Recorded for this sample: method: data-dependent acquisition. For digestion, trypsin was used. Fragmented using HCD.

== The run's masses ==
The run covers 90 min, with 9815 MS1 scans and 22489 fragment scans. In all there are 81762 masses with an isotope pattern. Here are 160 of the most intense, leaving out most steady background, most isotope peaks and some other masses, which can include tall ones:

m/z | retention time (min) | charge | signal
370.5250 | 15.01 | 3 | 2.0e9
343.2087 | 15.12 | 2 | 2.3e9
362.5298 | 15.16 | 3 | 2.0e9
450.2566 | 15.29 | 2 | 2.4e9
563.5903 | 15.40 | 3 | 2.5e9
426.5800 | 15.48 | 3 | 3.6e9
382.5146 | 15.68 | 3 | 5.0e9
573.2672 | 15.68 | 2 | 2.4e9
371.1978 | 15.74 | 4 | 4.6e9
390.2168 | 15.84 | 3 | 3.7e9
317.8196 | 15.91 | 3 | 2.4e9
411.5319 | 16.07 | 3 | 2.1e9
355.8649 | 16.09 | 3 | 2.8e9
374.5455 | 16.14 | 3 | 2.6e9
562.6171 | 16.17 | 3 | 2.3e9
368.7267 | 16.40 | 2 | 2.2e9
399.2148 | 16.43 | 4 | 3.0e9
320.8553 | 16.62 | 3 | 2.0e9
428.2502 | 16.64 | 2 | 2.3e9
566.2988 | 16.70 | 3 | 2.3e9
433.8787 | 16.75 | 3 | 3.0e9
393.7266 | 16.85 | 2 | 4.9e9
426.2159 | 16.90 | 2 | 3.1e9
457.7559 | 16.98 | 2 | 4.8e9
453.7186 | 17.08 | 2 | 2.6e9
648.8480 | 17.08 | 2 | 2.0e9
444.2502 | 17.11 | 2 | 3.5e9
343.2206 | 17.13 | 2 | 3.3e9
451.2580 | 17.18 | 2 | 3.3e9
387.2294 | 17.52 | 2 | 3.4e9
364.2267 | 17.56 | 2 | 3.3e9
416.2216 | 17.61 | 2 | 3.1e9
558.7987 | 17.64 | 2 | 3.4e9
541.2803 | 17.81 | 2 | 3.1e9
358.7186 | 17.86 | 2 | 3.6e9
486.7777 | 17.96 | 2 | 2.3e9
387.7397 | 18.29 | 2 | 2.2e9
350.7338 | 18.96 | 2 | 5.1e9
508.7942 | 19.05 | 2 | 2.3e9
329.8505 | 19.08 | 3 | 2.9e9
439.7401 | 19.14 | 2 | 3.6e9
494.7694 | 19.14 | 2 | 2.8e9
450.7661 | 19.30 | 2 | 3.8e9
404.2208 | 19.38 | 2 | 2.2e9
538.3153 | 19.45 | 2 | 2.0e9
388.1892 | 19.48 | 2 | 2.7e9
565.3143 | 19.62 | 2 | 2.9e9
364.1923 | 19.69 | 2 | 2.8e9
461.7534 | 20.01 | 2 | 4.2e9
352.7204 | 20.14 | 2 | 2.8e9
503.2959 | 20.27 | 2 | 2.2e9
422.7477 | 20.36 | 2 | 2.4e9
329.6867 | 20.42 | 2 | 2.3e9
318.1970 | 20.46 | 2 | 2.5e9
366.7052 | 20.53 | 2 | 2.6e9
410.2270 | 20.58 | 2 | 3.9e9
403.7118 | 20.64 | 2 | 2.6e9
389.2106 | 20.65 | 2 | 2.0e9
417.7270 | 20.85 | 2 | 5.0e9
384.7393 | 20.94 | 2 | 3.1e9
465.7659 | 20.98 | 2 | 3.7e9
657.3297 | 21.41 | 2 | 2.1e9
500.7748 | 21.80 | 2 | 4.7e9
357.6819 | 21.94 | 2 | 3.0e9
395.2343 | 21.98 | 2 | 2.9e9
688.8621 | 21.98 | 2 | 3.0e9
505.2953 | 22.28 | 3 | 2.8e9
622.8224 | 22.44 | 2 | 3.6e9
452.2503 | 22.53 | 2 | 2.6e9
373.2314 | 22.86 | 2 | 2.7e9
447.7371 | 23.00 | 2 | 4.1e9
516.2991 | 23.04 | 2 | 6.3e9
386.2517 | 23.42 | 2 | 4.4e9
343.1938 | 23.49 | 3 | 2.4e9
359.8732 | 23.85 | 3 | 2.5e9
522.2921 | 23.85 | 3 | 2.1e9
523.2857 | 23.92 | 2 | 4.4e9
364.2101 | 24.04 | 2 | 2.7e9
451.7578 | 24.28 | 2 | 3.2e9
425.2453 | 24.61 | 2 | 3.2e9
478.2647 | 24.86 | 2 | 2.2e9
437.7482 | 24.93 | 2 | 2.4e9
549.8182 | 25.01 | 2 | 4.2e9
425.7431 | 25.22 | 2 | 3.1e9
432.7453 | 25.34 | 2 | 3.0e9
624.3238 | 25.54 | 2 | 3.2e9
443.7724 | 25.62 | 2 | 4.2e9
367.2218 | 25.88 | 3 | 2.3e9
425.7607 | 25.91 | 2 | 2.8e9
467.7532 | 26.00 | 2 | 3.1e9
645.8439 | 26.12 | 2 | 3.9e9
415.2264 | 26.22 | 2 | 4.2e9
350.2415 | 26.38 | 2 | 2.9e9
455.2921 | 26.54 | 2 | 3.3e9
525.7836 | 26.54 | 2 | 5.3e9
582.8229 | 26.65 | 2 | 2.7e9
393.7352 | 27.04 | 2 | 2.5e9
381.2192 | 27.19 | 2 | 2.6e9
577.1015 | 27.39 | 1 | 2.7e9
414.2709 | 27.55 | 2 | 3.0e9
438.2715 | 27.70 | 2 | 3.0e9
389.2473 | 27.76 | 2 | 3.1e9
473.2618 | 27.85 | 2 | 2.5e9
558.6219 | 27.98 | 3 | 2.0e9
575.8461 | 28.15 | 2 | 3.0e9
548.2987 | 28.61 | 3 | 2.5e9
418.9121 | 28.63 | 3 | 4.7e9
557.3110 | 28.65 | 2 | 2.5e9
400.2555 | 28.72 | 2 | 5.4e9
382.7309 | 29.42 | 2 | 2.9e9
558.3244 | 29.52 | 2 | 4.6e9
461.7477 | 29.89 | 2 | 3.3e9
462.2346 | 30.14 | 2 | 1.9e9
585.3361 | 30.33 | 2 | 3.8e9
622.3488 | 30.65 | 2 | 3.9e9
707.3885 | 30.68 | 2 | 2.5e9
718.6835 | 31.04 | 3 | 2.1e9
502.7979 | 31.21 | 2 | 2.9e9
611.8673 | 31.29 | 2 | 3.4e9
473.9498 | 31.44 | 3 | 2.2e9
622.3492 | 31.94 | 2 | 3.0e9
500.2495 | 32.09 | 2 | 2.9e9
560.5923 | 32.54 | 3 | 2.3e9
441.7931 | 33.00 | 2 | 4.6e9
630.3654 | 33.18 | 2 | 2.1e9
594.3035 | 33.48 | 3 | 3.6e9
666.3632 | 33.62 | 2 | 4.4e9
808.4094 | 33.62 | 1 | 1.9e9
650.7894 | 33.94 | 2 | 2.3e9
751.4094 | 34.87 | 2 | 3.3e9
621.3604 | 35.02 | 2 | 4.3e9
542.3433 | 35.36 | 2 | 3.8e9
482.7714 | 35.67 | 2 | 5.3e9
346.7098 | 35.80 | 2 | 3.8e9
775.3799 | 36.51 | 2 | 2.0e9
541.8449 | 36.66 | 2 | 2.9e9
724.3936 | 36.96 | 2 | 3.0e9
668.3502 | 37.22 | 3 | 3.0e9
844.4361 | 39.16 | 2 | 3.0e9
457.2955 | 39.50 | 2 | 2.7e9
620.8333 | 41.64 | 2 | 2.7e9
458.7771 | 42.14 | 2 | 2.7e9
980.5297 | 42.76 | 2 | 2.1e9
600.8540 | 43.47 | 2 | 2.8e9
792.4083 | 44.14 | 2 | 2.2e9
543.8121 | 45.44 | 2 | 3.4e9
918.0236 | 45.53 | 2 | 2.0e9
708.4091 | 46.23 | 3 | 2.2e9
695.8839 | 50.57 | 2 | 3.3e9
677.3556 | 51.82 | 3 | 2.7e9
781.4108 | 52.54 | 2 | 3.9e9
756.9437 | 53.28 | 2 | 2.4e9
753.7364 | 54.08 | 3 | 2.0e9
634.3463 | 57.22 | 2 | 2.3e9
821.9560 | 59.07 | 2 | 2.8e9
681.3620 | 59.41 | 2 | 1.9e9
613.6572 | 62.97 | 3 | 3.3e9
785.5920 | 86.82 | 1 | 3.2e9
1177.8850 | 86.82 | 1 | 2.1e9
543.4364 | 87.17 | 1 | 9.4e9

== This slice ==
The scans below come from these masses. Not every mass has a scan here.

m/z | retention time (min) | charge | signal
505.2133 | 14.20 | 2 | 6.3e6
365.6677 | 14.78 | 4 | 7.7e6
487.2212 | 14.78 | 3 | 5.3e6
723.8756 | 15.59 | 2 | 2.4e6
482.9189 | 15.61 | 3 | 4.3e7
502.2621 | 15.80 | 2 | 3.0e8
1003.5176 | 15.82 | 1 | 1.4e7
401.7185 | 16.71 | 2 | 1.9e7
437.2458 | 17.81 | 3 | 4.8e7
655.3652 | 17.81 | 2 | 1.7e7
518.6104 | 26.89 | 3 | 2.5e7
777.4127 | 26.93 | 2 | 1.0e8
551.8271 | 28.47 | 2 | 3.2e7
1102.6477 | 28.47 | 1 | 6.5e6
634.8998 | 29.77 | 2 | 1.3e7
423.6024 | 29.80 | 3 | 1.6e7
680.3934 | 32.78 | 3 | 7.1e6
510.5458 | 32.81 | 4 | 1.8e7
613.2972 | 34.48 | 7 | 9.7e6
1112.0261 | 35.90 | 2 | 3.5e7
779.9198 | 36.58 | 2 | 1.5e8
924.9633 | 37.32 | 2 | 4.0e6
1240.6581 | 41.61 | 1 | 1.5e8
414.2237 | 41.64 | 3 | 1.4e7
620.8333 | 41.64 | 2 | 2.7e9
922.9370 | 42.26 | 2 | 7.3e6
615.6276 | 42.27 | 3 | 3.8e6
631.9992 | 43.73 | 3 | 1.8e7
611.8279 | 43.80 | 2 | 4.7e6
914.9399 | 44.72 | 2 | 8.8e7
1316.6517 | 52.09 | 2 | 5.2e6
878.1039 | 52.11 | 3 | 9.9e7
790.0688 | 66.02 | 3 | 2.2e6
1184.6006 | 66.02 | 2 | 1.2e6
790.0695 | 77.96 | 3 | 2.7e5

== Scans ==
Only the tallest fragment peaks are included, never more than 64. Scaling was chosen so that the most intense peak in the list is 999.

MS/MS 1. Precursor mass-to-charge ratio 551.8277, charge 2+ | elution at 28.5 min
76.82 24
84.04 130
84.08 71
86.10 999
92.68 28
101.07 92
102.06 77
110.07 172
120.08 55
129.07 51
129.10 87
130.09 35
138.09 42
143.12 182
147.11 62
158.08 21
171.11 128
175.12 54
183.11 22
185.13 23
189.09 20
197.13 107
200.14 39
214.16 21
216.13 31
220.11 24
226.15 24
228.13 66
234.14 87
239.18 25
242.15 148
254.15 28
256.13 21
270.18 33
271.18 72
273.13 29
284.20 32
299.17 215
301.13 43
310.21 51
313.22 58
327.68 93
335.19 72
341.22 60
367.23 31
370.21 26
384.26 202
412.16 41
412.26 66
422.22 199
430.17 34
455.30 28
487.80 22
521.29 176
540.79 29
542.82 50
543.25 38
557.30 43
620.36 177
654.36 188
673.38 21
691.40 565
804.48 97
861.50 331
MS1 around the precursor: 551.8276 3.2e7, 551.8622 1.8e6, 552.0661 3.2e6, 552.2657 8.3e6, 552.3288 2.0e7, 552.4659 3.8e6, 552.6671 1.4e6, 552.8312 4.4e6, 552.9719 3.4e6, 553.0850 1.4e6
Candidate sequences: {"AGLGIAVVSTSK": "99%"}
Marked peaks:
76.82 24 ?
84.04 130 ?
84.08 71 imm K-NH3
86.10 999 imm L/I
92.68 28 ?
101.07 92 a2
102.06 77 ?
110.07 172 ?
120.08 55 ?
129.07 51 b2
129.10 87 y1-H2O
130.09 35 y1-NH3
138.09 42 ?
143.12 182 int. GL-CO
147.11 62 y1
158.08 21 ?
171.11 128 int. GL
175.12 54 ?
183.11 22 ?
185.13 23 int. IA
189.09 20 int. ST
197.13 107 ?
200.14 39 ?
214.16 21 a3
216.13 31 y2-H2O
220.11 24 ?
226.15 24 ?
228.13 66 int. GLG
234.14 87 y2
239.18 25 ?
242.15 148 b3
254.15 28 ?
256.13 21 ?
270.18 33 int. AVV
271.18 72 a4
273.13 29 ?
284.20 32 int. LGI
299.17 215 b4
301.13 43 ?
310.21 51 ?
313.22 58 ?
327.68 93 ?
335.19 72 y3
341.22 60 int. GLGI
367.23 31 ?
370.21 26 ?
384.26 202 a5
412.16 41 ?
412.26 66 b5
422.22 199 y4
430.17 34 ?
455.30 28 ?
487.80 22 y10²⁺
521.29 176 y5
540.79 29 ?
542.82 50 precursor-H2O²⁺
543.25 38 ?
557.30 43 ?
620.36 177 y6
654.36 188 ?
673.38 21 y7-H2O
691.40 565 y7
804.48 97 y8
861.50 331 y9

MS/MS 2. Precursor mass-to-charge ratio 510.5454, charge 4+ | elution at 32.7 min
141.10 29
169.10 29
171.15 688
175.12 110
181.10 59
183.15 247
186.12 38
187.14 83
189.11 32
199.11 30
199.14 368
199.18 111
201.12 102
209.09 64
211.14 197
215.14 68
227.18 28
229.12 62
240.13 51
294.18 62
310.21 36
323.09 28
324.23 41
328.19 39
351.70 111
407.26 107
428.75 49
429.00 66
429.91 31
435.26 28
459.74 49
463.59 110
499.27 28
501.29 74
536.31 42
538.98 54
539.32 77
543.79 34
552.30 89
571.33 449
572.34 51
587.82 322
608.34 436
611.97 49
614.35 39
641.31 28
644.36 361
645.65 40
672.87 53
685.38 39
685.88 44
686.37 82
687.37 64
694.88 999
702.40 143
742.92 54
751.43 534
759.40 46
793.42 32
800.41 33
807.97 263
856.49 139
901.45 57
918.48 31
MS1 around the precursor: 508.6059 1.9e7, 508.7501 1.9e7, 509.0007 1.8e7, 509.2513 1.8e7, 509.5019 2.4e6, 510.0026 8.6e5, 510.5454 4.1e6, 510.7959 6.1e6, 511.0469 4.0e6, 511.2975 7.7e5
Candidate sequences: {"VVEPLITLAK[+57.0215]TDSVANRR": "90%"}
Marked peaks:
141.10 29 ?
169.10 29 ?
171.15 688 a2
175.12 110 y1
181.10 59 ?
183.15 247 int. PL-CO
186.12 38 ?
187.14 83 int. IT-CO
189.11 32 ?
199.11 30 ?
199.14 368 b2
199.18 111 int. LI-CO
201.12 102 int. VE-CO
209.09 64 ?
211.14 197 int. PL
215.14 68 int. IT
227.18 28 int. LI
229.12 62 int. VE
240.13 51 ?
294.18 62 ?
310.21 36 ?
323.09 28 ?
324.23 41 int. PLI
328.19 39 b3
351.70 111 y6²⁺
407.26 107 ?
428.75 49 y15⁴⁺
429.00 66 y15⁴⁺+i
429.91 31 y11³⁺
435.26 28 ?
459.74 49 y8²⁺
463.59 110 y12³⁺
499.27 28 y4-NH3
501.29 74 y13³⁺
536.31 42 ?
538.98 54 y14³⁺
539.32 77 y14³⁺+i
543.79 34 y9-NH3²⁺
552.30 89 y9²⁺
571.33 449 y15³⁺
572.34 51 ?
587.82 322 y10²⁺
608.34 436 ?
611.97 49 ?
614.35 39 y16³⁺
641.31 28 ?
644.36 361 y11²⁺
645.65 40 ?
672.87 53 ?
685.38 39 y6-NH3
685.88 44 y12-H2O²⁺
686.37 82 y12-NH3²⁺
687.37 64 ?
694.88 999 y12²⁺
702.40 143 y6
742.92 54 y13-NH3²⁺
751.43 534 y13²⁺
759.40 46 ?
793.42 32 ?
800.41 33 ?
807.97 263 y14²⁺
856.49 139 y15²⁺
901.45 57 y8-NH3
918.48 31 y8

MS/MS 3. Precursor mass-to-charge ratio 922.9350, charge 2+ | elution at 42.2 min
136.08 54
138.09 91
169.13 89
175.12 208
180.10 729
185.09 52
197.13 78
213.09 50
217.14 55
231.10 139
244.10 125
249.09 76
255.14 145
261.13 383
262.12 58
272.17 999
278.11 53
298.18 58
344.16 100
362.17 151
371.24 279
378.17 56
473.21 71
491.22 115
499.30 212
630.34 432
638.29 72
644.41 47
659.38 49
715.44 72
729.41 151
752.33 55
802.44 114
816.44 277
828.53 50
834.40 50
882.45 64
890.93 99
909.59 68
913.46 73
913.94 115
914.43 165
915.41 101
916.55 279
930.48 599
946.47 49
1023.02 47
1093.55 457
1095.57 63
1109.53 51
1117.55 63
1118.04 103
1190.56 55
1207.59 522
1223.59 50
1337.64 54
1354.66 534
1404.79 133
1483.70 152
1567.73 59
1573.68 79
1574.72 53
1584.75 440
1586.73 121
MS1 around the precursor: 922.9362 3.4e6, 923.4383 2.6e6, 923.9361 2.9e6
Candidate sequences: {"LM[+15.9949]TEFNYNSVMQVPR": "99%"}
Marked peaks:
136.08 54 imm Y
138.09 91 ?
169.13 89 ?
175.12 208 y1
180.10 729 ?
185.09 52 ?
197.13 78 b2-CH4SO
213.09 50 int. TE-H2O
217.14 55 ?
231.10 139 int. TE
244.10 125 ?
249.09 76 int. M[+15.9949]T
255.14 145 y2-NH3
261.13 383 b2
262.12 58 int. FN
272.17 999 y2
278.11 53 int. NY
298.18 58 b3-CH4SO
344.16 100 b3-H2O
362.17 151 b3
371.24 279 y3
378.17 56 int. TEF
473.21 71 b4-H2O
491.22 115 b4
499.30 212 y4
630.34 432 y5
638.29 72 b5
644.41 47 ?
659.38 49 ?
715.44 72 ?
729.41 151 y6
752.33 55 b6
802.44 114 ?
816.44 277 y7
828.53 50 ?
834.40 50 ?
882.45 64 ?
890.93 99 precursor-CH4SO²⁺
909.59 68 ?
913.46 73 y8-NH3
913.94 115 ?
914.43 165 precursor-NH3²⁺
915.41 101 ?
916.55 279 ?
930.48 599 y8
946.47 49 ?
1023.02 47 ?
1093.55 457 y9
1095.57 63 ?
1109.53 51 ?
1117.55 63 ?
1118.04 103 ?
1190.56 55 y10-NH3
1207.59 522 y10
1223.59 50 ?
1337.64 54 ?
1354.66 534 y11
1404.79 133 ?
1483.70 152 y12
1567.73 59 y13-NH3
1573.68 79 ?
1574.72 53 ?
1584.75 440 y13
1586.73 121 ?

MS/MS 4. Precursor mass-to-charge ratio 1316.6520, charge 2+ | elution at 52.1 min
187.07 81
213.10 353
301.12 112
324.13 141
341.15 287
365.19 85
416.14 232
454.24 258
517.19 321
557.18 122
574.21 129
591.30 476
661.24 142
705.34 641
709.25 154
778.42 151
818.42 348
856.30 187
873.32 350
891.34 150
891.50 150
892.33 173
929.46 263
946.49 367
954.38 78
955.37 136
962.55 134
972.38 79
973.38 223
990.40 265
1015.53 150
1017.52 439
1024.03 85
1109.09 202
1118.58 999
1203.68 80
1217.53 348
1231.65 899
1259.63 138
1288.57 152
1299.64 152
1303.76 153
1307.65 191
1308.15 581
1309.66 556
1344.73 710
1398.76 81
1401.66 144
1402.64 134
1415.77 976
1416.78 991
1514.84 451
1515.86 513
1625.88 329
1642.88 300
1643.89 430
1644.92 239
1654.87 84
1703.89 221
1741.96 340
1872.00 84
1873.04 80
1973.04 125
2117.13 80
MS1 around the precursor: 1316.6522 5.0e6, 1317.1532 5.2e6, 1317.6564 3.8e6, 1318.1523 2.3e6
Candidate sequences: {"DANDTGSTEVQVALLTAQINHLQGH": "99%"}
Marked peaks:
187.07 81 b2
213.10 353 y2
301.12 112 b3
324.13 141 y3-NH3
341.15 287 y3
365.19 85 int. INH
416.14 232 b4
454.24 258 y4
517.19 321 b5
557.18 122 b6-NH3
574.21 129 b6
591.30 476 y5
661.24 142 b7
705.34 641 y6
709.25 154 ?
778.42 151 ?
818.42 348 y7
856.30 187 ?
873.32 350 b9-H2O
891.34 150 b9
891.50 150 ?
892.33 173 ?
929.46 263 y8-NH3
946.49 367 y8
954.38 78 ?
955.37 136 ?
962.55 134 ?
972.38 79 b10-H2O
973.38 223 b10-NH3
990.40 265 b10
1015.53 150 ?
1017.52 439 y9
1024.03 85 ?
1109.09 202 y21²⁺
1118.58 999 y10
1203.68 80 ?
1217.53 348 b12
1231.65 899 y11
1259.63 138 ?
1288.57 152 b13
1299.64 152 ?
1303.76 153 ?
1307.65 191 precursor-H2O²⁺
1308.15 581 precursor-NH3²⁺
1309.66 556 ?
1344.73 710 y12
1398.76 81 y13-NH3
1401.66 144 b14
1402.64 134 ?
1415.77 976 y13
1416.78 991 y13+i
1514.84 451 y14
1515.86 513 y14+i
1625.88 329 y15-NH3
1642.88 300 y15
1643.89 430 y15+i
1644.92 239 ?
1654.87 84 ?
1703.89 221 ?
1741.96 340 y16
1872.00 84 ?
1873.04 80 ?
1973.04 125 ?
2117.13 80 ?

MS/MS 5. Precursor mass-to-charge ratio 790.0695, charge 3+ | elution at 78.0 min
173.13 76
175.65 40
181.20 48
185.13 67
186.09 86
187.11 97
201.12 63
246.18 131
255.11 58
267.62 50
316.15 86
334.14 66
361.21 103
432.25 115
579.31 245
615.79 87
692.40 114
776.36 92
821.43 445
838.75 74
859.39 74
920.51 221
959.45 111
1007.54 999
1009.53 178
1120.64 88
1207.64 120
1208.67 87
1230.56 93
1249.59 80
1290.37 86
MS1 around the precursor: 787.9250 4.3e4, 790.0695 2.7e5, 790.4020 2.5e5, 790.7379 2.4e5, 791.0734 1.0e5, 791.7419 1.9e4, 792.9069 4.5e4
Candidate sequences: {"LAEGEEFTVGQSISVELFADVK": "99%"}
Marked peaks:
173.13 76 int. TV-CO
175.65 40 ?
181.20 48 ?
185.13 67 b2
186.09 86 int. GQ
187.11 97 int. SV
201.12 63 int. TV
246.18 131 y2
255.11 58 ?
267.62 50 ?
316.15 86 int. SVE
334.14 66 int. FAD
361.21 103 y3
432.25 115 y4
579.31 245 y5
615.79 87 ?
692.40 114 y6
776.36 92 ?
821.43 445 y7
838.75 74 ?
859.39 74 b8-H2O
920.51 221 y8
959.45 111 ?
1007.54 999 y9
1009.53 178 ?
1120.64 88 ?
1207.64 120 ?
1208.67 87 ?
1230.56 93 b12-H2O
1249.59 80 ?
1290.37 86 ?

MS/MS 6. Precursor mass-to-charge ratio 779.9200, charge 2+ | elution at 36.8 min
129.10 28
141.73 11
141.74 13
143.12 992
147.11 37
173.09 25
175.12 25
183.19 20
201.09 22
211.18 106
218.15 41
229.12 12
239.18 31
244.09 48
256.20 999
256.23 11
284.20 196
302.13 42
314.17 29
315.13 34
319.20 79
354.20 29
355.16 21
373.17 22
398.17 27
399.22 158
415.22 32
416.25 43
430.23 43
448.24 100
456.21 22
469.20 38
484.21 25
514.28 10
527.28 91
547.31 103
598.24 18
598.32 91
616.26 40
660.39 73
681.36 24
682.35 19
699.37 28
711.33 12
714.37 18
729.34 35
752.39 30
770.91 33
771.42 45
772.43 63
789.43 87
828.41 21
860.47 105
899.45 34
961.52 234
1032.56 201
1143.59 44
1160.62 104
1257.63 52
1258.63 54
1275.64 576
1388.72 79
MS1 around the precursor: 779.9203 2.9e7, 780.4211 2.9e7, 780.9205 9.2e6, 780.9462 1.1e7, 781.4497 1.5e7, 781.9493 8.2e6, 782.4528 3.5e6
Candidate sequences: {"[+57.0215]-LIDQATAEIVETAK": "75%"}
Marked peaks:
129.10 28 y1-H2O
141.73 11 ?
141.74 13 ?
143.12 992 a1
147.11 37 y1
173.09 25 int. AT
175.12 25 ?
183.19 20 ?
201.09 22 int. AE
211.18 106 ?
218.15 41 y2
229.12 12 int. ID
239.18 31 ?
244.09 48 int. DQ
256.20 999 a2
256.23 11 ?
284.20 196 b2
302.13 42 int. TAE
314.17 29 int. AEI
315.13 34 int. DQA
319.20 79 y3
354.20 29 ?
355.16 21 ?
373.17 22 int. ATAE
398.17 27 ?
399.22 158 b3
415.22 32 int. TAEI
416.25 43 ?
430.23 43 y4-H2O
448.24 100 y4
456.21 22 ?
469.20 38 ?
484.21 25 ?
514.28 10 ?
527.28 91 b4
547.31 103 y5
598.24 18 ?
598.32 91 b5
616.26 40 ?
660.39 73 y6
681.36 24 b6-H2O
682.35 19 ?
699.37 28 b6
711.33 12 ?
714.37 18 ?
729.34 35 ?
752.39 30 b7-H2O
770.91 33 precursor-H2O²⁺
771.42 45 precursor-H2O²⁺+i
772.43 63 ?
789.43 87 y7
828.41 21 ?
860.47 105 y8
899.45 34 b8
961.52 234 y9
1032.56 201 y10
1143.59 44 y11-NH3
1160.62 104 y11
1257.63 52 y12-H2O
1258.63 54 y12-H2O+i
1275.64 576 y12
1388.72 79 y13

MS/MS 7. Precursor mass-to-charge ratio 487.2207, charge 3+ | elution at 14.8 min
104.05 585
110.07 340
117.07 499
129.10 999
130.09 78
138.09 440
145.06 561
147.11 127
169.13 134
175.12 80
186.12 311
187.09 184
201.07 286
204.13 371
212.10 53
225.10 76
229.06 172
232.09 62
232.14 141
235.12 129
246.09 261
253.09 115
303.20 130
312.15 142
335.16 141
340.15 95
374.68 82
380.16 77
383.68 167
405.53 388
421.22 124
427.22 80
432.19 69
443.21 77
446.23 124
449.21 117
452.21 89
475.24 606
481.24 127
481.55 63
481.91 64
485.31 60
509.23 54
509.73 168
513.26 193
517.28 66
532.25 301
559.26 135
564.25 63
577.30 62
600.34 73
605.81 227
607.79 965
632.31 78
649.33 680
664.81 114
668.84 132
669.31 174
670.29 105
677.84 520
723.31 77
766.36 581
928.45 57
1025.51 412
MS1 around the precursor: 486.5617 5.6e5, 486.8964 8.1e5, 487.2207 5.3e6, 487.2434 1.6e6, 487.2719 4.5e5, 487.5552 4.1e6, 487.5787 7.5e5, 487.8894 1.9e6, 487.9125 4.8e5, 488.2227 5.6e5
Candidate sequences: {"MNPVDHPHGGGEGR": "99%"}
Marked peaks:
104.05 585 imm M
110.07 340 imm H
117.07 499 ?
129.10 999 ?
130.09 78 ?
138.09 440 ?
145.06 561 ?
147.11 127 ?
169.13 134 ?
175.12 80 y1
186.12 311 ?
187.09 184 ?
201.07 286 ?
204.13 371 ?
212.10 53 ?
225.10 76 ?
229.06 172 b2-NH3
232.09 62 ?
232.14 141 y2
235.12 129 ?
246.09 261 b2
253.09 115 ?
303.20 130 ?
312.15 142 int. PVD
335.16 141 y7²⁺
340.15 95 ?
374.68 82 y8-H2O²⁺
380.16 77 ?
383.68 167 y8²⁺
405.53 388 y12³⁺
421.22 124 ?
427.22 80 ?
432.19 69 ?
443.21 77 y9-H2O²⁺
446.23 124 ?
449.21 117 int. PVDH
452.21 89 y9²⁺
475.24 606 ?
481.24 127 ?
481.55 63 ?
481.91 64 ?
485.31 60 ?
509.23 54 ?
509.73 168 y10²⁺
513.26 193 ?
517.28 66 ?
532.25 301 y6
559.26 135 y11²⁺
564.25 63 ?
577.30 62 ?
600.34 73 ?
605.81 227 ?
607.79 965 y12²⁺
632.31 78 ?
649.33 680 ?
664.81 114 y13²⁺
668.84 132 ?
669.31 174 y7
670.29 105 ?
677.84 520 ?
723.31 77 ?
766.36 581 y8
928.45 57 ?
1025.51 412 ?

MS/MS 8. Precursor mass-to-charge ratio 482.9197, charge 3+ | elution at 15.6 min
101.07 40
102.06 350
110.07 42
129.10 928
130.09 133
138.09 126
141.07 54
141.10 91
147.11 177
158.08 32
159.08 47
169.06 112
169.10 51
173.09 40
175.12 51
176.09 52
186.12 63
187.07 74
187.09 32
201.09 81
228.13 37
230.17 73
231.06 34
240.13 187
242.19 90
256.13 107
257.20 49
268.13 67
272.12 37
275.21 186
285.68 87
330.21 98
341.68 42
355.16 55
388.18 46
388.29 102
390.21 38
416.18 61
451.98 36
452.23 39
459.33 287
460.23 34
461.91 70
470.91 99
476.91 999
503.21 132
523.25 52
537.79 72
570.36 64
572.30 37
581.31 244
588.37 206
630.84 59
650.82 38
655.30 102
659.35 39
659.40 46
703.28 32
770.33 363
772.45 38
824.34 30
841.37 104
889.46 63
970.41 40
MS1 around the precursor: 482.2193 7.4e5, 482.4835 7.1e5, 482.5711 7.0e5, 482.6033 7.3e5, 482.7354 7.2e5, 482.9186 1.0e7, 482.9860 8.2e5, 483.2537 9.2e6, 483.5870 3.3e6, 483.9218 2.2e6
Candidate sequences: {"EGVSK[+57.0215]DDAEALKK": "90%"}
Marked peaks:
101.07 40 ?
102.06 350 a1
110.07 42 ?
129.10 928 y1-H2O
130.09 133 y1-NH3
138.09 126 ?
141.07 54 ?
141.10 91 ?
147.11 177 y1
158.08 32 ?
159.08 47 a2
169.06 112 b2-H2O
169.10 51 ?
173.09 40 int. AE-CO
175.12 51 ?
176.09 52 ?
186.12 63 ?
187.07 74 b2
187.09 32 ?
201.09 81 int. AE
228.13 37 ?
230.17 73 y4²⁺
231.06 34 int. DD
240.13 187 ?
242.19 90 int. LK
256.13 107 ?
257.20 49 y2-H2O
268.13 67 b3-H2O
272.12 37 int. AEA
275.21 186 y2
285.68 87 y5-H2O²⁺
330.21 98 y6²⁺
341.68 42 ?
355.16 55 b4-H2O
388.18 46 int. SK[+57.0215]D
388.29 102 y3
390.21 38 ?
416.18 61 int. K[+57.0215]DD
451.98 36 ?
452.23 39 ?
459.33 287 y4
460.23 34 ?
461.91 70 ?
470.91 99 ?
476.91 999 precursor-H2O³⁺
503.21 132 int. SK[+57.0215]DD
523.25 52 ?
537.79 72 y9²⁺
570.36 64 y5-H2O
572.30 37 y10-H2O²⁺
581.31 244 y10²⁺
588.37 206 y5
630.84 59 y11²⁺
650.82 38 b12²⁺
655.30 102 b6-H2O
659.35 39 ?
659.40 46 y6
703.28 32 ?
770.33 363 b7-H2O
772.45 38 ?
824.34 30 ?
841.37 104 b8-H2O
889.46 63 y8
970.41 40 b9-H2O

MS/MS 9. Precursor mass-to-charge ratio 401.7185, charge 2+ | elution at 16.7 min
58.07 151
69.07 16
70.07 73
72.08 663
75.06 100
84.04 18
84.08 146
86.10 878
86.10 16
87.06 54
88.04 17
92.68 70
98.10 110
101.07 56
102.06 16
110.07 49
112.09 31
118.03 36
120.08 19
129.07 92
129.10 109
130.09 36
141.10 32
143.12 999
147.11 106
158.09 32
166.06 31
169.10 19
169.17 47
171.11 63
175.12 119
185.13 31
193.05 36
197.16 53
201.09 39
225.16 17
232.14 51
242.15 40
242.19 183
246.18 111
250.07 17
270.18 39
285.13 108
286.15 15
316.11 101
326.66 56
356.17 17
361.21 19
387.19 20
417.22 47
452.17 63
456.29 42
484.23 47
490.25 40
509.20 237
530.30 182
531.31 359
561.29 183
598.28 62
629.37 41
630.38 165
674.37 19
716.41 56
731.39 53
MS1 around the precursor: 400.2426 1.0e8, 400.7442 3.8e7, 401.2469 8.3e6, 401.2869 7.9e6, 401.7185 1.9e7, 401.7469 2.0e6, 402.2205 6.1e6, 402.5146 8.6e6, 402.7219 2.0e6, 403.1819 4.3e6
Candidate sequences: {"AGIAEDVK": "95%"}
Marked peaks:
58.07 151 ?
69.07 16 ?
70.07 73 ?
72.08 663 imm V
75.06 100 ?
84.04 18 imm E-H2O
84.08 146 imm K-NH3
86.10 878 imm L/I
86.10 16 ?
87.06 54 ?
88.04 17 imm D
92.68 70 ?
98.10 110 ?
101.07 56 a2
102.06 16 imm E
110.07 49 ?
112.09 31 ?
118.03 36 ?
120.08 19 ?
129.07 92 b2
129.10 109 y1-H2O
130.09 36 y1-NH3
141.10 32 ?
143.12 999 ?
147.11 106 y1
158.09 32 ?
166.06 31 ?
169.10 19 ?
169.17 47 ?
171.11 63 ?
175.12 119 ?
185.13 31 ?
193.05 36 ?
197.16 53 ?
201.09 39 ?
225.16 17 ?
232.14 51 ?
242.15 40 b3
242.19 183 ?
246.18 111 y2
250.07 17 ?
270.18 39 ?
285.13 108 ?
286.15 15 ?
316.11 101 int. AED
326.66 56 ?
356.17 17 ?
361.21 19 y3
387.19 20 ?
417.22 47 ?
452.17 63 ?
456.29 42 ?
484.23 47 ?
490.25 40 y4
509.20 237 ?
530.30 182 ?
531.31 359 ?
561.29 183 y5
598.28 62 ?
629.37 41 ?
630.38 165 ?
674.37 19 y6
716.41 56 ?
731.39 53 y7

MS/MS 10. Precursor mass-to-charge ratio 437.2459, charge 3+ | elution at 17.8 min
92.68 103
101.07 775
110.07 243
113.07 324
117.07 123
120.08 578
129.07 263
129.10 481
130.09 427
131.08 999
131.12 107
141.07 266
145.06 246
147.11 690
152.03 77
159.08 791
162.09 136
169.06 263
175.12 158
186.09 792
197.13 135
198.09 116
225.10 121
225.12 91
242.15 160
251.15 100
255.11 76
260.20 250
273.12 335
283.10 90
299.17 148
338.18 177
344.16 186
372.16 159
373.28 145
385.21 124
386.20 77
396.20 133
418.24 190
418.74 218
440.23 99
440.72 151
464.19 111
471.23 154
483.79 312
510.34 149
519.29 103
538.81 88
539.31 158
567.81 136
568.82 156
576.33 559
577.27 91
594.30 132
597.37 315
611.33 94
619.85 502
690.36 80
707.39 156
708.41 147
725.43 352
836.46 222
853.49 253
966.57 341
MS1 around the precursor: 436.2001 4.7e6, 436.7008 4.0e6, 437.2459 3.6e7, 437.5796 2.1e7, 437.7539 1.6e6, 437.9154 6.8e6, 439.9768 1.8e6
Candidate sequences: {"ASGQLQQSHLLK": "99%"}
Marked peaks:
92.68 103 ?
101.07 775 imm Q
110.07 243 imm H
113.07 324 ?
117.07 123 int. SG-CO
120.08 578 ?
129.07 263 ?
129.10 481 y1-H2O
130.09 427 y1-NH3
131.08 999 a2
131.12 107 ?
141.07 266 b2-H2O
145.06 246 int. SG
147.11 690 y1
152.03 77 ?
159.08 791 b2
162.09 136 ?
169.06 263 ?
175.12 158 ?
186.09 792 int. GQ
197.13 135 ?
198.09 116 b3-H2O
225.10 121 int. SH
225.12 91 ?
242.15 160 int. QL
251.15 100 int. HL
255.11 76 int. SGQ-H2O
260.20 250 y2
273.12 335 int. SGQ
283.10 90 ?
299.17 148 int. GQL
338.18 177 int. SHL
344.16 186 b4
372.16 159 ?
373.28 145 y3
385.21 124 ?
386.20 77 int. SGQL
396.20 133 ?
418.24 190 y7-H2O²⁺
418.74 218 y7-NH3²⁺
440.23 99 ?
440.72 151 ?
464.19 111 ?
471.23 154 ?
483.79 312 y8²⁺
510.34 149 y4
519.29 103 ?
538.81 88 y9-H2O²⁺
539.31 158 y9-NH3²⁺
567.81 136 y10-NH3²⁺
568.82 156 ?
576.33 559 y10²⁺
577.27 91 ?
594.30 132 ?
597.37 315 y5
611.33 94 y11-NH3²⁺
619.85 502 y11²⁺
690.36 80 ?
707.39 156 ?
708.41 147 y6-NH3
725.43 352 y6
836.46 222 y7-NH3
853.49 253 y7
966.57 341 y8

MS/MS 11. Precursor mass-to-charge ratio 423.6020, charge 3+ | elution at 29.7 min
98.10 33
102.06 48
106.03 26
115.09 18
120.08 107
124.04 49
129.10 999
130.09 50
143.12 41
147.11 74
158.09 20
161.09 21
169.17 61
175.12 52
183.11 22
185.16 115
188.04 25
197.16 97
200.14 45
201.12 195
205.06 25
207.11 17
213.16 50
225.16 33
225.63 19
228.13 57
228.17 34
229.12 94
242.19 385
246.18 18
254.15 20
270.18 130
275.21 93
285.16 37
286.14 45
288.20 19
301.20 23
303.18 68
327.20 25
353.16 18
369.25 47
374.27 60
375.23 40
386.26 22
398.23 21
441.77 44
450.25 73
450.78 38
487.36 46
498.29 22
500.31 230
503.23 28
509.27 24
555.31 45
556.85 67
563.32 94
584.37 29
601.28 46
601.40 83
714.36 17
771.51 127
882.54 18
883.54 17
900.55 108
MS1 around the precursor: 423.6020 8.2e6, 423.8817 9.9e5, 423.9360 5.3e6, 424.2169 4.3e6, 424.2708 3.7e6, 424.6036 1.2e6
Candidate sequences: {"[+43.0058]-IIVEGINLVKK": "90%"}
Marked peaks:
98.10 33 ?
102.06 48 imm E
106.03 26 ?
115.09 18 ?
120.08 107 ?
124.04 49 ?
129.10 999 a1
130.09 50 y1-NH3
143.12 41 ?
147.11 74 y1
158.09 20 ?
161.09 21 ?
169.17 61 ?
175.12 52 ?
183.11 22 ?
185.16 115 int. IV-CO
188.04 25 ?
197.16 97 ?
200.14 45 int. IN-CO
201.12 195 int. VE-CO
205.06 25 ?
207.11 17 ?
213.16 50 int. IV
225.16 33 ?
225.63 19 ?
228.13 57 int. IN
228.17 34 int. VK
229.12 94 int. VE
242.19 385 a2
246.18 18 ?
254.15 20 ?
270.18 130 b2
275.21 93 y2
285.16 37 int. GIN
286.14 45 int. VEG
288.20 19 ?
301.20 23 y5²⁺
303.18 68 ?
327.20 25 int. NLV
353.16 18 ?
369.25 47 b3
374.27 60 y3
375.23 40 ?
386.26 22 y7²⁺
398.23 21 ?
441.77 44 y8-H2O²⁺
450.25 73 ?
450.78 38 y8²⁺
487.36 46 y4
498.29 22 b4
500.31 230 y9²⁺
503.23 28 ?
509.27 24 ?
555.31 45 b5
556.85 67 y10²⁺
563.32 94 ?
584.37 29 y5-NH3
601.28 46 ?
601.40 83 y5
714.36 17 ?
771.51 127 y7
882.54 18 y8-H2O
883.54 17 ?
900.55 108 y8

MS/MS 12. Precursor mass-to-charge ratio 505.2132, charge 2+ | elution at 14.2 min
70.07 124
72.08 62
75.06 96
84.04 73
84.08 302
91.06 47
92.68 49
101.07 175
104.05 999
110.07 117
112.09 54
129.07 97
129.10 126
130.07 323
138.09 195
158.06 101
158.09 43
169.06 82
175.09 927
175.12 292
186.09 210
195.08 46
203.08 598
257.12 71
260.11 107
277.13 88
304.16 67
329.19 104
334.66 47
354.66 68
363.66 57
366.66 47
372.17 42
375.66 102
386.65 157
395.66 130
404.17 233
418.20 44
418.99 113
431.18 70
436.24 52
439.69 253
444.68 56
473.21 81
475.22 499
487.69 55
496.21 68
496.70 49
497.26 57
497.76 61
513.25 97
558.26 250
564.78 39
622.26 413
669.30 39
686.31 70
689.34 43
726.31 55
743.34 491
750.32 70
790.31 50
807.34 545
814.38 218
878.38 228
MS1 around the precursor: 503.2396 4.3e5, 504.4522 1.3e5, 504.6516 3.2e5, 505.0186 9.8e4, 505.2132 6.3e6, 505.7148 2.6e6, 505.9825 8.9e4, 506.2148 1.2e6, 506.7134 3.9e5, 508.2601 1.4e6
Candidate sequences: {"MAGQM[+15.9949]GNER": "99%"}
Marked peaks:
70.07 124 ?
72.08 62 ?
75.06 96 ?
84.04 73 imm E-H2O
84.08 302 ?
91.06 47 ?
92.68 49 ?
101.07 175 imm Q
104.05 999 imm M
110.07 117 ?
112.09 54 imm R-NH3
129.07 97 int. AG
129.10 126 ?
130.07 323 ?
138.09 195 ?
158.06 101 ?
158.09 43 y1-NH3
169.06 82 ?
175.09 927 a2
175.12 292 y1
186.09 210 int. GQ
195.08 46 ?
203.08 598 b2
257.12 71 int. AGQ
260.11 107 b3
277.13 88 ?
304.16 67 y2
329.19 104 ?
334.66 47 ?
354.66 68 ?
363.66 57 ?
366.66 47 y6-H2O²⁺
372.17 42 y7-CH4SO²⁺
375.66 102 y6²⁺
386.65 157 ?
395.66 130 y7-NH3²⁺
404.17 233 y7²⁺
418.20 44 y3
418.99 113 ?
431.18 70 y8-NH3²⁺
436.24 52 ?
439.69 253 y8²⁺
444.68 56 ?
473.21 81 precursor-CH4SO²⁺
475.22 499 y4
487.69 55 ?
496.21 68 precursor-H2O²⁺
496.70 49 precursor-NH3²⁺
497.26 57 ?
497.76 61 ?
513.25 97 ?
558.26 250 y5-CH4SO
564.78 39 ?
622.26 413 y5
669.30 39 ?
686.31 70 ?
689.34 43 ?
726.31 55 ?
743.34 491 y7-CH4SO
750.32 70 y6
790.31 50 y7-NH3
807.34 545 y7
814.38 218 y8-CH4SO
878.38 228 y8

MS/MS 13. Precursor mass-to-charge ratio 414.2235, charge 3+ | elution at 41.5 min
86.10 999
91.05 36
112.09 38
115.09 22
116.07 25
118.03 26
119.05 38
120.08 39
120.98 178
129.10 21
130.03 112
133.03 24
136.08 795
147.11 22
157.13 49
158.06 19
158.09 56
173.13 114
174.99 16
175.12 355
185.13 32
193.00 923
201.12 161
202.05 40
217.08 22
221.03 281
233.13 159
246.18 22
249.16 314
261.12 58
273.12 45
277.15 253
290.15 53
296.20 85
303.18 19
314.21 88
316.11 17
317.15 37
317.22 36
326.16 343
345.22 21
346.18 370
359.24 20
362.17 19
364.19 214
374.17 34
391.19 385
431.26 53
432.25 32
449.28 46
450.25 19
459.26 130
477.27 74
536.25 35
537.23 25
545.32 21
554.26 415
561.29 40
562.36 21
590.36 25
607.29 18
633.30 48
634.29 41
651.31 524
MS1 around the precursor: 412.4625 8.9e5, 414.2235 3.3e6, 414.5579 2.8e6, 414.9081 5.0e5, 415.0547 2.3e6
Candidate sequences: {"YLSLLPYTDR": "99%"}
Marked peaks:
86.10 999 imm L/I
91.05 36 ?
112.09 38 imm R-NH3
115.09 22 ?
116.07 25 ?
118.03 26 ?
119.05 38 ?
120.08 39 ?
120.98 178 ?
129.10 21 ?
130.03 112 ?
133.03 24 ?
136.08 795 imm Y
147.11 22 ?
157.13 49 ?
158.06 19 ?
158.09 56 y1-NH3
173.13 114 int. LS-CO
174.99 16 ?
175.12 355 y1
185.13 32 ?
193.00 923 ?
201.12 161 int. LS
202.05 40 ?
217.08 22 int. TD
221.03 281 ?
233.13 159 int. PY-CO
246.18 22 ?
249.16 314 a2
261.12 58 int. PY
273.12 45 y2-NH3
277.15 253 b2
290.15 53 y2
296.20 85 int. LSL-H2O
303.18 19 ?
314.21 88 int. LSL
316.11 17 ?
317.15 37 y5-H2O²⁺
317.22 36 ?
326.16 343 y5²⁺
345.22 21 ?
346.18 370 b3-H2O
359.24 20 ?
362.17 19 int. PYT
364.19 214 b3
374.17 34 y3-NH3
391.19 385 y3
431.26 53 ?
432.25 32 ?
449.28 46 a4
450.25 19 ?
459.26 130 b4-H2O
477.27 74 b4
536.25 35 y4-H2O
537.23 25 y4-NH3
545.32 21 ?
554.26 415 y4
561.29 40 ?
562.36 21 a5
590.36 25 b5
607.29 18 ?
633.30 48 y5-H2O
634.29 41 ?
651.31 524 y5

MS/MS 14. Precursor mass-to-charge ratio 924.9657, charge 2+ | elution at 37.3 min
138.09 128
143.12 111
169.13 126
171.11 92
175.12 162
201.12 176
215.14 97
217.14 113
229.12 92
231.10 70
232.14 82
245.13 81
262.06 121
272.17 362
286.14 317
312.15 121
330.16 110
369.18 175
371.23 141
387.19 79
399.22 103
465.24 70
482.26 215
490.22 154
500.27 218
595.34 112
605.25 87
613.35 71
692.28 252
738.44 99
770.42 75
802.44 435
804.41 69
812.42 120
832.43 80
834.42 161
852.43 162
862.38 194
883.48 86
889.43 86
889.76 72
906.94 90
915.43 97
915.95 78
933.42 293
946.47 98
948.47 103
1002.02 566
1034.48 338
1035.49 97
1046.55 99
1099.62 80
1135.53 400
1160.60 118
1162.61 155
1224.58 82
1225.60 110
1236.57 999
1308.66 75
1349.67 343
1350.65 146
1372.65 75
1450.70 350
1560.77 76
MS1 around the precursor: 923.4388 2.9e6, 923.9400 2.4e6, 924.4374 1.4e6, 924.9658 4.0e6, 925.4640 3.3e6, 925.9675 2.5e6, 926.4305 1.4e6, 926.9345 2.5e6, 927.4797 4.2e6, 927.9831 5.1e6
Candidate sequences: {"GLDITITTTAK[+42.0106]SDEEGR": "90%"}
Marked peaks:
138.09 128 ?
143.12 111 a2
169.13 126 ?
171.11 92 b2
175.12 162 y1
201.12 176 int. LD-CO
215.14 97 int. IT
217.14 113 ?
229.12 92 int. LD
231.10 70 ?
232.14 82 y2
245.13 81 ?
262.06 121 ?
272.17 362 ?
286.14 317 b3
312.15 121 int. DIT-H2O
330.16 110 int. DIT
369.18 175 ?
371.23 141 a4
387.19 79 ?
399.22 103 b4
465.24 70 ?
482.26 215 b5-H2O
490.22 154 y4
500.27 218 b5
595.34 112 b6-H2O
605.25 87 y5
613.35 71 b6
692.28 252 y6
738.44 99 ?
770.42 75 ?
802.44 435 ?
804.41 69 ?
812.42 120 ?
832.43 80 ?
834.42 161 ?
852.43 162 ?
862.38 194 y7
883.48 86 ?
889.43 86 ?
889.76 72 ?
906.94 90 ?
915.43 97 y8-H2O
915.95 78 precursor-H2O²⁺
933.42 293 y8
946.47 98 ?
948.47 103 ?
1002.02 566 ?
1034.48 338 y9
1035.49 97 ?
1046.55 99 ?
1099.62 80 ?
1135.53 400 y10
1160.60 118 ?
1162.61 155 ?
1224.58 82 ?
1225.60 110 ?
1236.57 999 y11
1308.66 75 ?
1349.67 343 y12
1350.65 146 ?
1372.65 75 ?
1450.70 350 y13
1560.77 76 ?

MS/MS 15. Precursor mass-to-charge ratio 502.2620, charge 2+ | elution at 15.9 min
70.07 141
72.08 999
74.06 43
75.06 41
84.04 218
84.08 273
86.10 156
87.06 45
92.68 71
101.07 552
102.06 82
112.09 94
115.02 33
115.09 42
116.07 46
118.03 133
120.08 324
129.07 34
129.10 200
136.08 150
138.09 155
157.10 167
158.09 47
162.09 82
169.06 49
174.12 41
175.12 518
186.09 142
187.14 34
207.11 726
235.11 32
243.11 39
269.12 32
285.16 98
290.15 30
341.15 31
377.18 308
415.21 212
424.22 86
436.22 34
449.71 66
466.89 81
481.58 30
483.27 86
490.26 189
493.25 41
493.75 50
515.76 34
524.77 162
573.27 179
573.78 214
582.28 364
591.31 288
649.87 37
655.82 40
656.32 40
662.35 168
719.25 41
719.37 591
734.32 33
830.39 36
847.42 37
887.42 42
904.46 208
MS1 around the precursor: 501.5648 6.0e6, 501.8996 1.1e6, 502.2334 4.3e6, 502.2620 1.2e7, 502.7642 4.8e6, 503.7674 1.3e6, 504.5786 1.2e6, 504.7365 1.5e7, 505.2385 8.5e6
Candidate sequences: {"VGQGATISDR": "99%"}
Marked peaks:
70.07 141 ?
72.08 999 imm V
74.06 43 imm T
75.06 41 ?
84.04 218 imm Q-NH3
84.08 273 ?
86.10 156 imm L/I
87.06 45 ?
92.68 71 ?
101.07 552 imm Q
102.06 82 ?
112.09 94 imm R-NH3
115.02 33 ?
115.09 42 ?
116.07 46 ?
118.03 133 ?
120.08 324 ?
129.07 34 int. GA
129.10 200 a2
136.08 150 ?
138.09 155 ?
157.10 167 b2
158.09 47 y1-NH3
162.09 82 ?
169.06 49 ?
174.12 41 ?
175.12 518 y1
186.09 142 int. GQ
187.14 34 ?
207.11 726 ?
235.11 32 ?
243.11 39 int. GQG
269.12 32 ?
285.16 98 b3
290.15 30 y2
341.15 31 ?
377.18 308 y3
415.21 212 y8-H2O²⁺
424.22 86 y8²⁺
436.22 34 ?
449.71 66 ?
466.89 81 ?
481.58 30 ?
483.27 86 ?
490.26 189 y4
493.25 41 precursor-H2O²⁺
493.75 50 precursor-H2O²⁺+i
515.76 34 ?
524.77 162 ?
573.27 179 ?
573.78 214 ?
582.28 364 ?
591.31 288 y5
649.87 37 ?
655.82 40 ?
656.32 40 ?
662.35 168 y6
719.25 41 ?
719.37 591 y7
734.32 33 ?
830.39 36 ?
847.42 37 y8
887.42 42 y9-NH3
904.46 208 ?

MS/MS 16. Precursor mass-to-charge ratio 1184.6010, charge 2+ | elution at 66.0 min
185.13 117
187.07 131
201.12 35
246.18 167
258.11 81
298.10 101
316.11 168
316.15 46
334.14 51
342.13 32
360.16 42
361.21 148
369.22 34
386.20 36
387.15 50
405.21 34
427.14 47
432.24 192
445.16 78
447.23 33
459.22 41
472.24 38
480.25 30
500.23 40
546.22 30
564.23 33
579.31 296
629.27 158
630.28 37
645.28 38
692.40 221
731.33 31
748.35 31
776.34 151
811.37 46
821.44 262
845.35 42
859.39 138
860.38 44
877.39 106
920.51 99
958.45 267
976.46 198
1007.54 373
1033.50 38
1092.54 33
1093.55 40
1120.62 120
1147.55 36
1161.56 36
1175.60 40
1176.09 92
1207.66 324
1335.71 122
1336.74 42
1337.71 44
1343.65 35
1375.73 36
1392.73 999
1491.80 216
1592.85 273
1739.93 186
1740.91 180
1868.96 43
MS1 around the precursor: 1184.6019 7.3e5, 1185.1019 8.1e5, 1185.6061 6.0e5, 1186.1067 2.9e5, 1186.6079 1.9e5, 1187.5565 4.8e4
The same neutral mass as scan 5, at another charge, but 12 min earlier. Shared peaks include that scan's y2, y3, y4, y5, y6, y7, y8 and y9.
Candidate sequences: {"LAEGEEFTVGQSISVELFADVK": "99%"}
Marked peaks:
185.13 117 b2
187.07 131 int. EG
201.12 35 int. TV
246.18 167 y2
258.11 81 int. AEG
298.10 101 int. EGE-H2O
316.11 168 int. EGE
316.15 46 int. SVE
334.14 51 int. FAD
342.13 32 ?
360.16 42 ?
361.21 148 y3
369.22 34 ?
386.20 36 ?
387.15 50 int. AEGE
405.21 34 int. FTVG
427.14 47 ?
432.24 192 y4
445.16 78 int. EGEE
447.23 33 ?
459.22 41 ?
472.24 38 a5
480.25 30 ?
500.23 40 b5
546.22 30 ?
564.23 33 ?
579.31 296 y5
629.27 158 b6
630.28 37 ?
645.28 38 ?
692.40 221 y6
731.33 31 ?
748.35 31 a7
776.34 151 b7
811.37 46 ?
821.44 262 y7
845.35 42 ?
859.39 138 b8-H2O
860.38 44 ?
877.39 106 b8
920.51 99 y8
958.45 267 b9-H2O
976.46 198 b9
1007.54 373 y9
1033.50 38 ?
1092.54 33 y20²⁺
1093.55 40 ?
1120.62 120 y10
1147.55 36 ?
1161.56 36 ?
1175.60 40 precursor-H2O²⁺
1176.09 92 precursor-NH3²⁺
1207.66 324 y11
1335.71 122 y12
1336.74 42 ?
1337.71 44 ?
1343.65 35 b13-H2O
1375.73 36 ?
1392.73 999 y13
1491.80 216 y14
1592.85 273 y15
1739.93 186 y16
1740.91 180 ?
1868.96 43 y17

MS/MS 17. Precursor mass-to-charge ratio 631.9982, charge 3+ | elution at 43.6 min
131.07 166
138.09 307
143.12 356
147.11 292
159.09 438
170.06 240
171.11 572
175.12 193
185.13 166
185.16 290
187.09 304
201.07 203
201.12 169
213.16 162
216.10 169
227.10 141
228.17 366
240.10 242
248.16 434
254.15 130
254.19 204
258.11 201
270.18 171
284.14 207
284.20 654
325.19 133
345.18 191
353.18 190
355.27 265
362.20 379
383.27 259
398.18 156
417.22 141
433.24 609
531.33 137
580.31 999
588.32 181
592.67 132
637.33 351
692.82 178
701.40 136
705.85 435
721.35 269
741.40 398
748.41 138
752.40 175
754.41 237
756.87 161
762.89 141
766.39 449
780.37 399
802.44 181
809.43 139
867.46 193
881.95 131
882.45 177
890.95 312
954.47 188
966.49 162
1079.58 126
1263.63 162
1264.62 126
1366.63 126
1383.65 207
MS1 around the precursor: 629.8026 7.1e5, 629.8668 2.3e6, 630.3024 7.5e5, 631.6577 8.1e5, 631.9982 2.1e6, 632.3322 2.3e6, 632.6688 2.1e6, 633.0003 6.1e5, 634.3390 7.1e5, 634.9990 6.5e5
Candidate sequences: unknown

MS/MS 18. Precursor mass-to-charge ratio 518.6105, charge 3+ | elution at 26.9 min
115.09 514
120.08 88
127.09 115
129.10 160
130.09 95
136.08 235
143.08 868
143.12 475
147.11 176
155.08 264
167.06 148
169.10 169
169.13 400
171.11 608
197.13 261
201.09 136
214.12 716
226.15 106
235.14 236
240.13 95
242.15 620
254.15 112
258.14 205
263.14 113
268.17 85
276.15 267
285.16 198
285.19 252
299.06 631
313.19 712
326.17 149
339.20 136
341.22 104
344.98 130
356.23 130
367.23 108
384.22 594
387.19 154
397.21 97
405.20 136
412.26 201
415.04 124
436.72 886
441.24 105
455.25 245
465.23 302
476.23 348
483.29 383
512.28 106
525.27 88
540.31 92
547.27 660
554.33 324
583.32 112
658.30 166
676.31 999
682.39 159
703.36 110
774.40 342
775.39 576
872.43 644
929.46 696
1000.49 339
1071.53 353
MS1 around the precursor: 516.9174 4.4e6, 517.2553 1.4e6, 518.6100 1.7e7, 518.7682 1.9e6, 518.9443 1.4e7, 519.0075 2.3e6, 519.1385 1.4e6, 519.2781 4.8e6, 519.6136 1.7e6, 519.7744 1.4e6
Candidate sequences: {"AAAVAVAAGPVEAAEEK": "99%"}
Marked peaks:
115.09 514 a2
120.08 88 ?
127.09 115 int. GP-CO
129.10 160 y1-H2O
130.09 95 y1-NH3
136.08 235 ?
143.08 868 b2
143.12 475 int. AV-CO
147.11 176 y1
155.08 264 int. GP
167.06 148 ?
169.10 169 ?
169.13 400 int. PV-CO
171.11 608 int. AV
197.13 261 int. PV
201.09 136 int. EA
214.12 716 b3
226.15 106 ?
235.14 236 ?
240.13 95 ?
242.15 620 int. AAV
254.15 112 int. GPV
258.14 205 y2-H2O
263.14 113 ?
268.17 85 ?
276.15 267 y2
285.16 198 ?
285.19 252 a4
299.06 631 ?
313.19 712 b4
326.17 149 int. PVE
339.20 136 ?
341.22 104 int. AVAV
344.98 130 ?
356.23 130 a5
367.23 108 ?
384.22 594 b5
387.19 154 y3-H2O
397.21 97 int. PVEA
405.20 136 y3
412.26 201 ?
415.04 124 ?
436.72 886 y8²⁺
441.24 105 ?
455.25 245 ?
465.23 302 y9²⁺
476.23 348 y4
483.29 383 b6
512.28 106 ?
525.27 88 ?
540.31 92 ?
547.27 660 y5
554.33 324 b7
583.32 112 ?
658.30 166 y6-H2O
676.31 999 y6
682.39 159 b9
703.36 110 ?
774.40 342 ?
775.39 576 y7
872.43 644 y8
929.46 696 y9
1000.49 339 y10
1071.53 353 y11

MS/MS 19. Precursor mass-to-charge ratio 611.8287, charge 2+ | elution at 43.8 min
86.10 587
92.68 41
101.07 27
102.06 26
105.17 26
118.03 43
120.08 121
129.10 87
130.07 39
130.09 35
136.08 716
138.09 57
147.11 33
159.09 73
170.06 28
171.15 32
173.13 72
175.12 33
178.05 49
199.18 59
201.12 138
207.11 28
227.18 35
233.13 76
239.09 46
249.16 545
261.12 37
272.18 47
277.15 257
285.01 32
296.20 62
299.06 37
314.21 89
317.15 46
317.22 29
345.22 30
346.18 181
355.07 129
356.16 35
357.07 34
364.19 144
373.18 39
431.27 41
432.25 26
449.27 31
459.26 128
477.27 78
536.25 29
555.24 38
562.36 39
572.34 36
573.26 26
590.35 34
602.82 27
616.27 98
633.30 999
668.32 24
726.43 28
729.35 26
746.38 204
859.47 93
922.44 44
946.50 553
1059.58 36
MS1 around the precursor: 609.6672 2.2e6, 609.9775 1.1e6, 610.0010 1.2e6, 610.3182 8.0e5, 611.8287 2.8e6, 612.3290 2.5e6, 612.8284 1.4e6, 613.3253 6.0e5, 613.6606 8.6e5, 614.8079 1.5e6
Compared with scan 13, this peptide measures about 18.01 Da lighter. The peaks in common include that scan's b2, b3, b4, b5 and y1. Moved by the same mass, divided by the ion's charge: scan 13's y3 to 373.18, y4 to 536.25, y5 to 633.30, y5²⁺ to 317.15.
Candidate sequences: {"YLSLLPYTD[-18.0106]R": "55%", "YLSLLPYT[-18.0106]DR": "30%"}
Marked peaks for the first candidate:
86.10 587 imm L/I
92.68 41 ?
101.07 27 ?
102.06 26 ?
105.17 26 ?
118.03 43 ?
120.08 121 ?
129.10 87 ?
130.07 39 ?
130.09 35 ?
136.08 716 imm Y
138.09 57 ?
147.11 33 ?
159.09 73 ?
170.06 28 ?
171.15 32 ?
173.13 72 int. LS-CO
175.12 33 y1
178.05 49 ?
199.18 59 int. LL-CO
201.12 138 int. LS
207.11 28 ?
227.18 35 int. LL
233.13 76 int. PY-CO
239.09 46 ?
249.16 545 a2
261.12 37 int. PY
272.18 47 ?
277.15 257 b2
285.01 32 ?
296.20 62 int. LSL-H2O
299.06 37 ?
314.21 89 int. LSL
317.15 46 y5²⁺
317.22 29 ?
345.22 30 ?
346.18 181 b3-H2O
355.07 129 ?
356.16 35 y3-NH3
357.07 34 ?
364.19 144 b3
373.18 39 y3
431.27 41 ?
432.25 26 ?
449.27 31 a4
459.26 128 b4-H2O
477.27 78 b4
536.25 29 y4
555.24 38 ?
562.36 39 ?
572.34 36 b5-H2O
573.26 26 ?
590.35 34 b5
602.82 27 precursor-H2O²⁺
616.27 98 y5-NH3
633.30 999 y5
668.32 24 ?
726.43 28 ?
729.35 26 y6-NH3
746.38 204 y6
859.47 93 y7
922.44 44 ?
946.50 553 y8
1059.58 36 y9

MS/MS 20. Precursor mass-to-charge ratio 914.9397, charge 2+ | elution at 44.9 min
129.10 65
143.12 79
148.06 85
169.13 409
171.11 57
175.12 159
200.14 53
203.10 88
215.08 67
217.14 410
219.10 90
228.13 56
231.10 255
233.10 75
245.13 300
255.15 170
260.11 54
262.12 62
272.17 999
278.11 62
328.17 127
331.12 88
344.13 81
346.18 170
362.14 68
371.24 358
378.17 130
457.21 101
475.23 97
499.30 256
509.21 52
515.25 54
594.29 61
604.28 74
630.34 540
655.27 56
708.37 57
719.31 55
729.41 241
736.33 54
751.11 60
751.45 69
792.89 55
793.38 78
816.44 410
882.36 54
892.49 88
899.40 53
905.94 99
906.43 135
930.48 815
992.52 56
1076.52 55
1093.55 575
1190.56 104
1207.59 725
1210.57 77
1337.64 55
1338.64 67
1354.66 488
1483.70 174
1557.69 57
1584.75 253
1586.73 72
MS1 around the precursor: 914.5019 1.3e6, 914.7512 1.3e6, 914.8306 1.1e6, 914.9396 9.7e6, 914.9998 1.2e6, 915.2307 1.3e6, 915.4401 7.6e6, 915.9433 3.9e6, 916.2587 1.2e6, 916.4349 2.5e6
Against scan 3, this peptide measures about 15.99 Da lighter. Shared peaks include that scan's y6, y7, y8, y9, y10, y11, y12 and y13. Moved by the same mass: that scan's b2 to 245.13, b3 to 346.18, b4 to 475.23, b6 to 736.33.
Candidate sequences: {"LMTEFNYNSVMQVPR": "99%"}
Marked peaks:
129.10 65 ?
143.12 79 ?
148.06 85 ?
169.13 409 ?
171.11 57 ?
175.12 159 y1
200.14 53 int. QV-CO
203.10 88 int. TE-CO
215.08 67 int. MT-H2O
217.14 410 a2
219.10 90 ?
228.13 56 int. QV
231.10 255 int. TE
233.10 75 int. MT
245.13 300 b2
255.15 170 y2-NH3
260.11 54 int. MQ
262.12 62 int. FN
272.17 999 y2
278.11 62 int. NY
328.17 127 b3-H2O
331.12 88 ?
344.13 81 int. MTE-H2O
346.18 170 b3
362.14 68 int. MTE
371.24 358 y3
378.17 130 int. TEF
457.21 101 b4-H2O
475.23 97 b4
499.30 256 y4
509.21 52 int. MTEF
515.25 54 ?
594.29 61 ?
604.28 74 b5-H2O
630.34 540 y5
655.27 56 ?
708.37 57 ?
719.31 55 b6-NH3
729.41 241 y6
736.33 54 b6
751.11 60 ?
751.45 69 ?
792.89 55 y13²⁺
793.38 78 ?
816.44 410 y7
882.36 54 ?
892.49 88 ?
899.40 53 b7
905.94 99 precursor-H2O²⁺
906.43 135 precursor-NH3²⁺
930.48 815 y8
992.52 56 ?
1076.52 55 y9-NH3
1093.55 575 y9
1190.56 104 y10-NH3
1207.59 725 y10
1210.57 77 ?
1337.64 55 y11-NH3
1338.64 67 y11-NH3+i
1354.66 488 y11
1483.70 174 y12
1557.69 57 ?
1584.75 253 y13
1586.73 72 ?

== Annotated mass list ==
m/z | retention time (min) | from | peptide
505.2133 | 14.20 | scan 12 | MAGQM[+15.9949]GNER
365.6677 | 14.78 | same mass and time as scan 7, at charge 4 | MNPVDHPHGGGEGR
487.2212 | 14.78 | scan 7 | MNPVDHPHGGGEGR
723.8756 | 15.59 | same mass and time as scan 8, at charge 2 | EGVSK[+57.0215]DDAEALKK
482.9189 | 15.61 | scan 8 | EGVSK[+57.0215]DDAEALKK
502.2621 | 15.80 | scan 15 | VGQGATISDR
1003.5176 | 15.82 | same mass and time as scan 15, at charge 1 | VGQGATISDR
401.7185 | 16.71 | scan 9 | AGIAEDVK
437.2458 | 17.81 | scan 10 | ASGQLQQSHLLK
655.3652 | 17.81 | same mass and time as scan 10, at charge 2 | ASGQLQQSHLLK
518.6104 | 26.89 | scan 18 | AAAVAVAAGPVEAAEEK
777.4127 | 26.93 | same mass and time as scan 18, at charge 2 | AAAVAVAAGPVEAAEEK
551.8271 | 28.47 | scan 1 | AGLGIAVVSTSK
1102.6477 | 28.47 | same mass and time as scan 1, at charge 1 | AGLGIAVVSTSK
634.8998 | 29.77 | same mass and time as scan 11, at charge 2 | [+43.0058]-IIVEGINLVKK
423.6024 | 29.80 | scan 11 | [+43.0058]-IIVEGINLVKK
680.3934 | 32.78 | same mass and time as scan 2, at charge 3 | VVEPLITLAK[+57.0215]TDSVANRR
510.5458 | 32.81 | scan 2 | VVEPLITLAK[+57.0215]TDSVANRR
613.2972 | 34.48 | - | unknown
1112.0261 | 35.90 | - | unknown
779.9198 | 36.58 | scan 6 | [+57.0215]-LIDQATAEIVETAK (uncertain)
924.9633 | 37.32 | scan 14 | GLDITITTTAK[+42.0106]SDEEGR
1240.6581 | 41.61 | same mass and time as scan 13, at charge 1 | YLSLLPYTDR
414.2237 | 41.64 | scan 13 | YLSLLPYTDR
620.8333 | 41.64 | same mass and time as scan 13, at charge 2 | YLSLLPYTDR
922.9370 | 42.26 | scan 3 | LM[+15.9949]TEFNYNSVMQVPR
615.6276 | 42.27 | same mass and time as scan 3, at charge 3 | LM[+15.9949]TEFNYNSVMQVPR
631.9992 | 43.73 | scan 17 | unknown
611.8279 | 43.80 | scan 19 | YLSLLPYTD[-18.0106]R (site uncertain)
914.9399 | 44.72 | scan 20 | LMTEFNYNSVMQVPR
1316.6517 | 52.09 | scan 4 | DANDTGSTEVQVALLTAQINHLQGH
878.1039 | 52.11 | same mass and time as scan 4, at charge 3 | DANDTGSTEVQVALLTAQINHLQGH
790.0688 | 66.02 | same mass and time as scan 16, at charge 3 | LAEGEEFTVGQSISVELFADVK
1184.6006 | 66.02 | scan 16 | LAEGEEFTVGQSISVELFADVK
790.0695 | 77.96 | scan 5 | LAEGEEFTVGQSISVELFADVK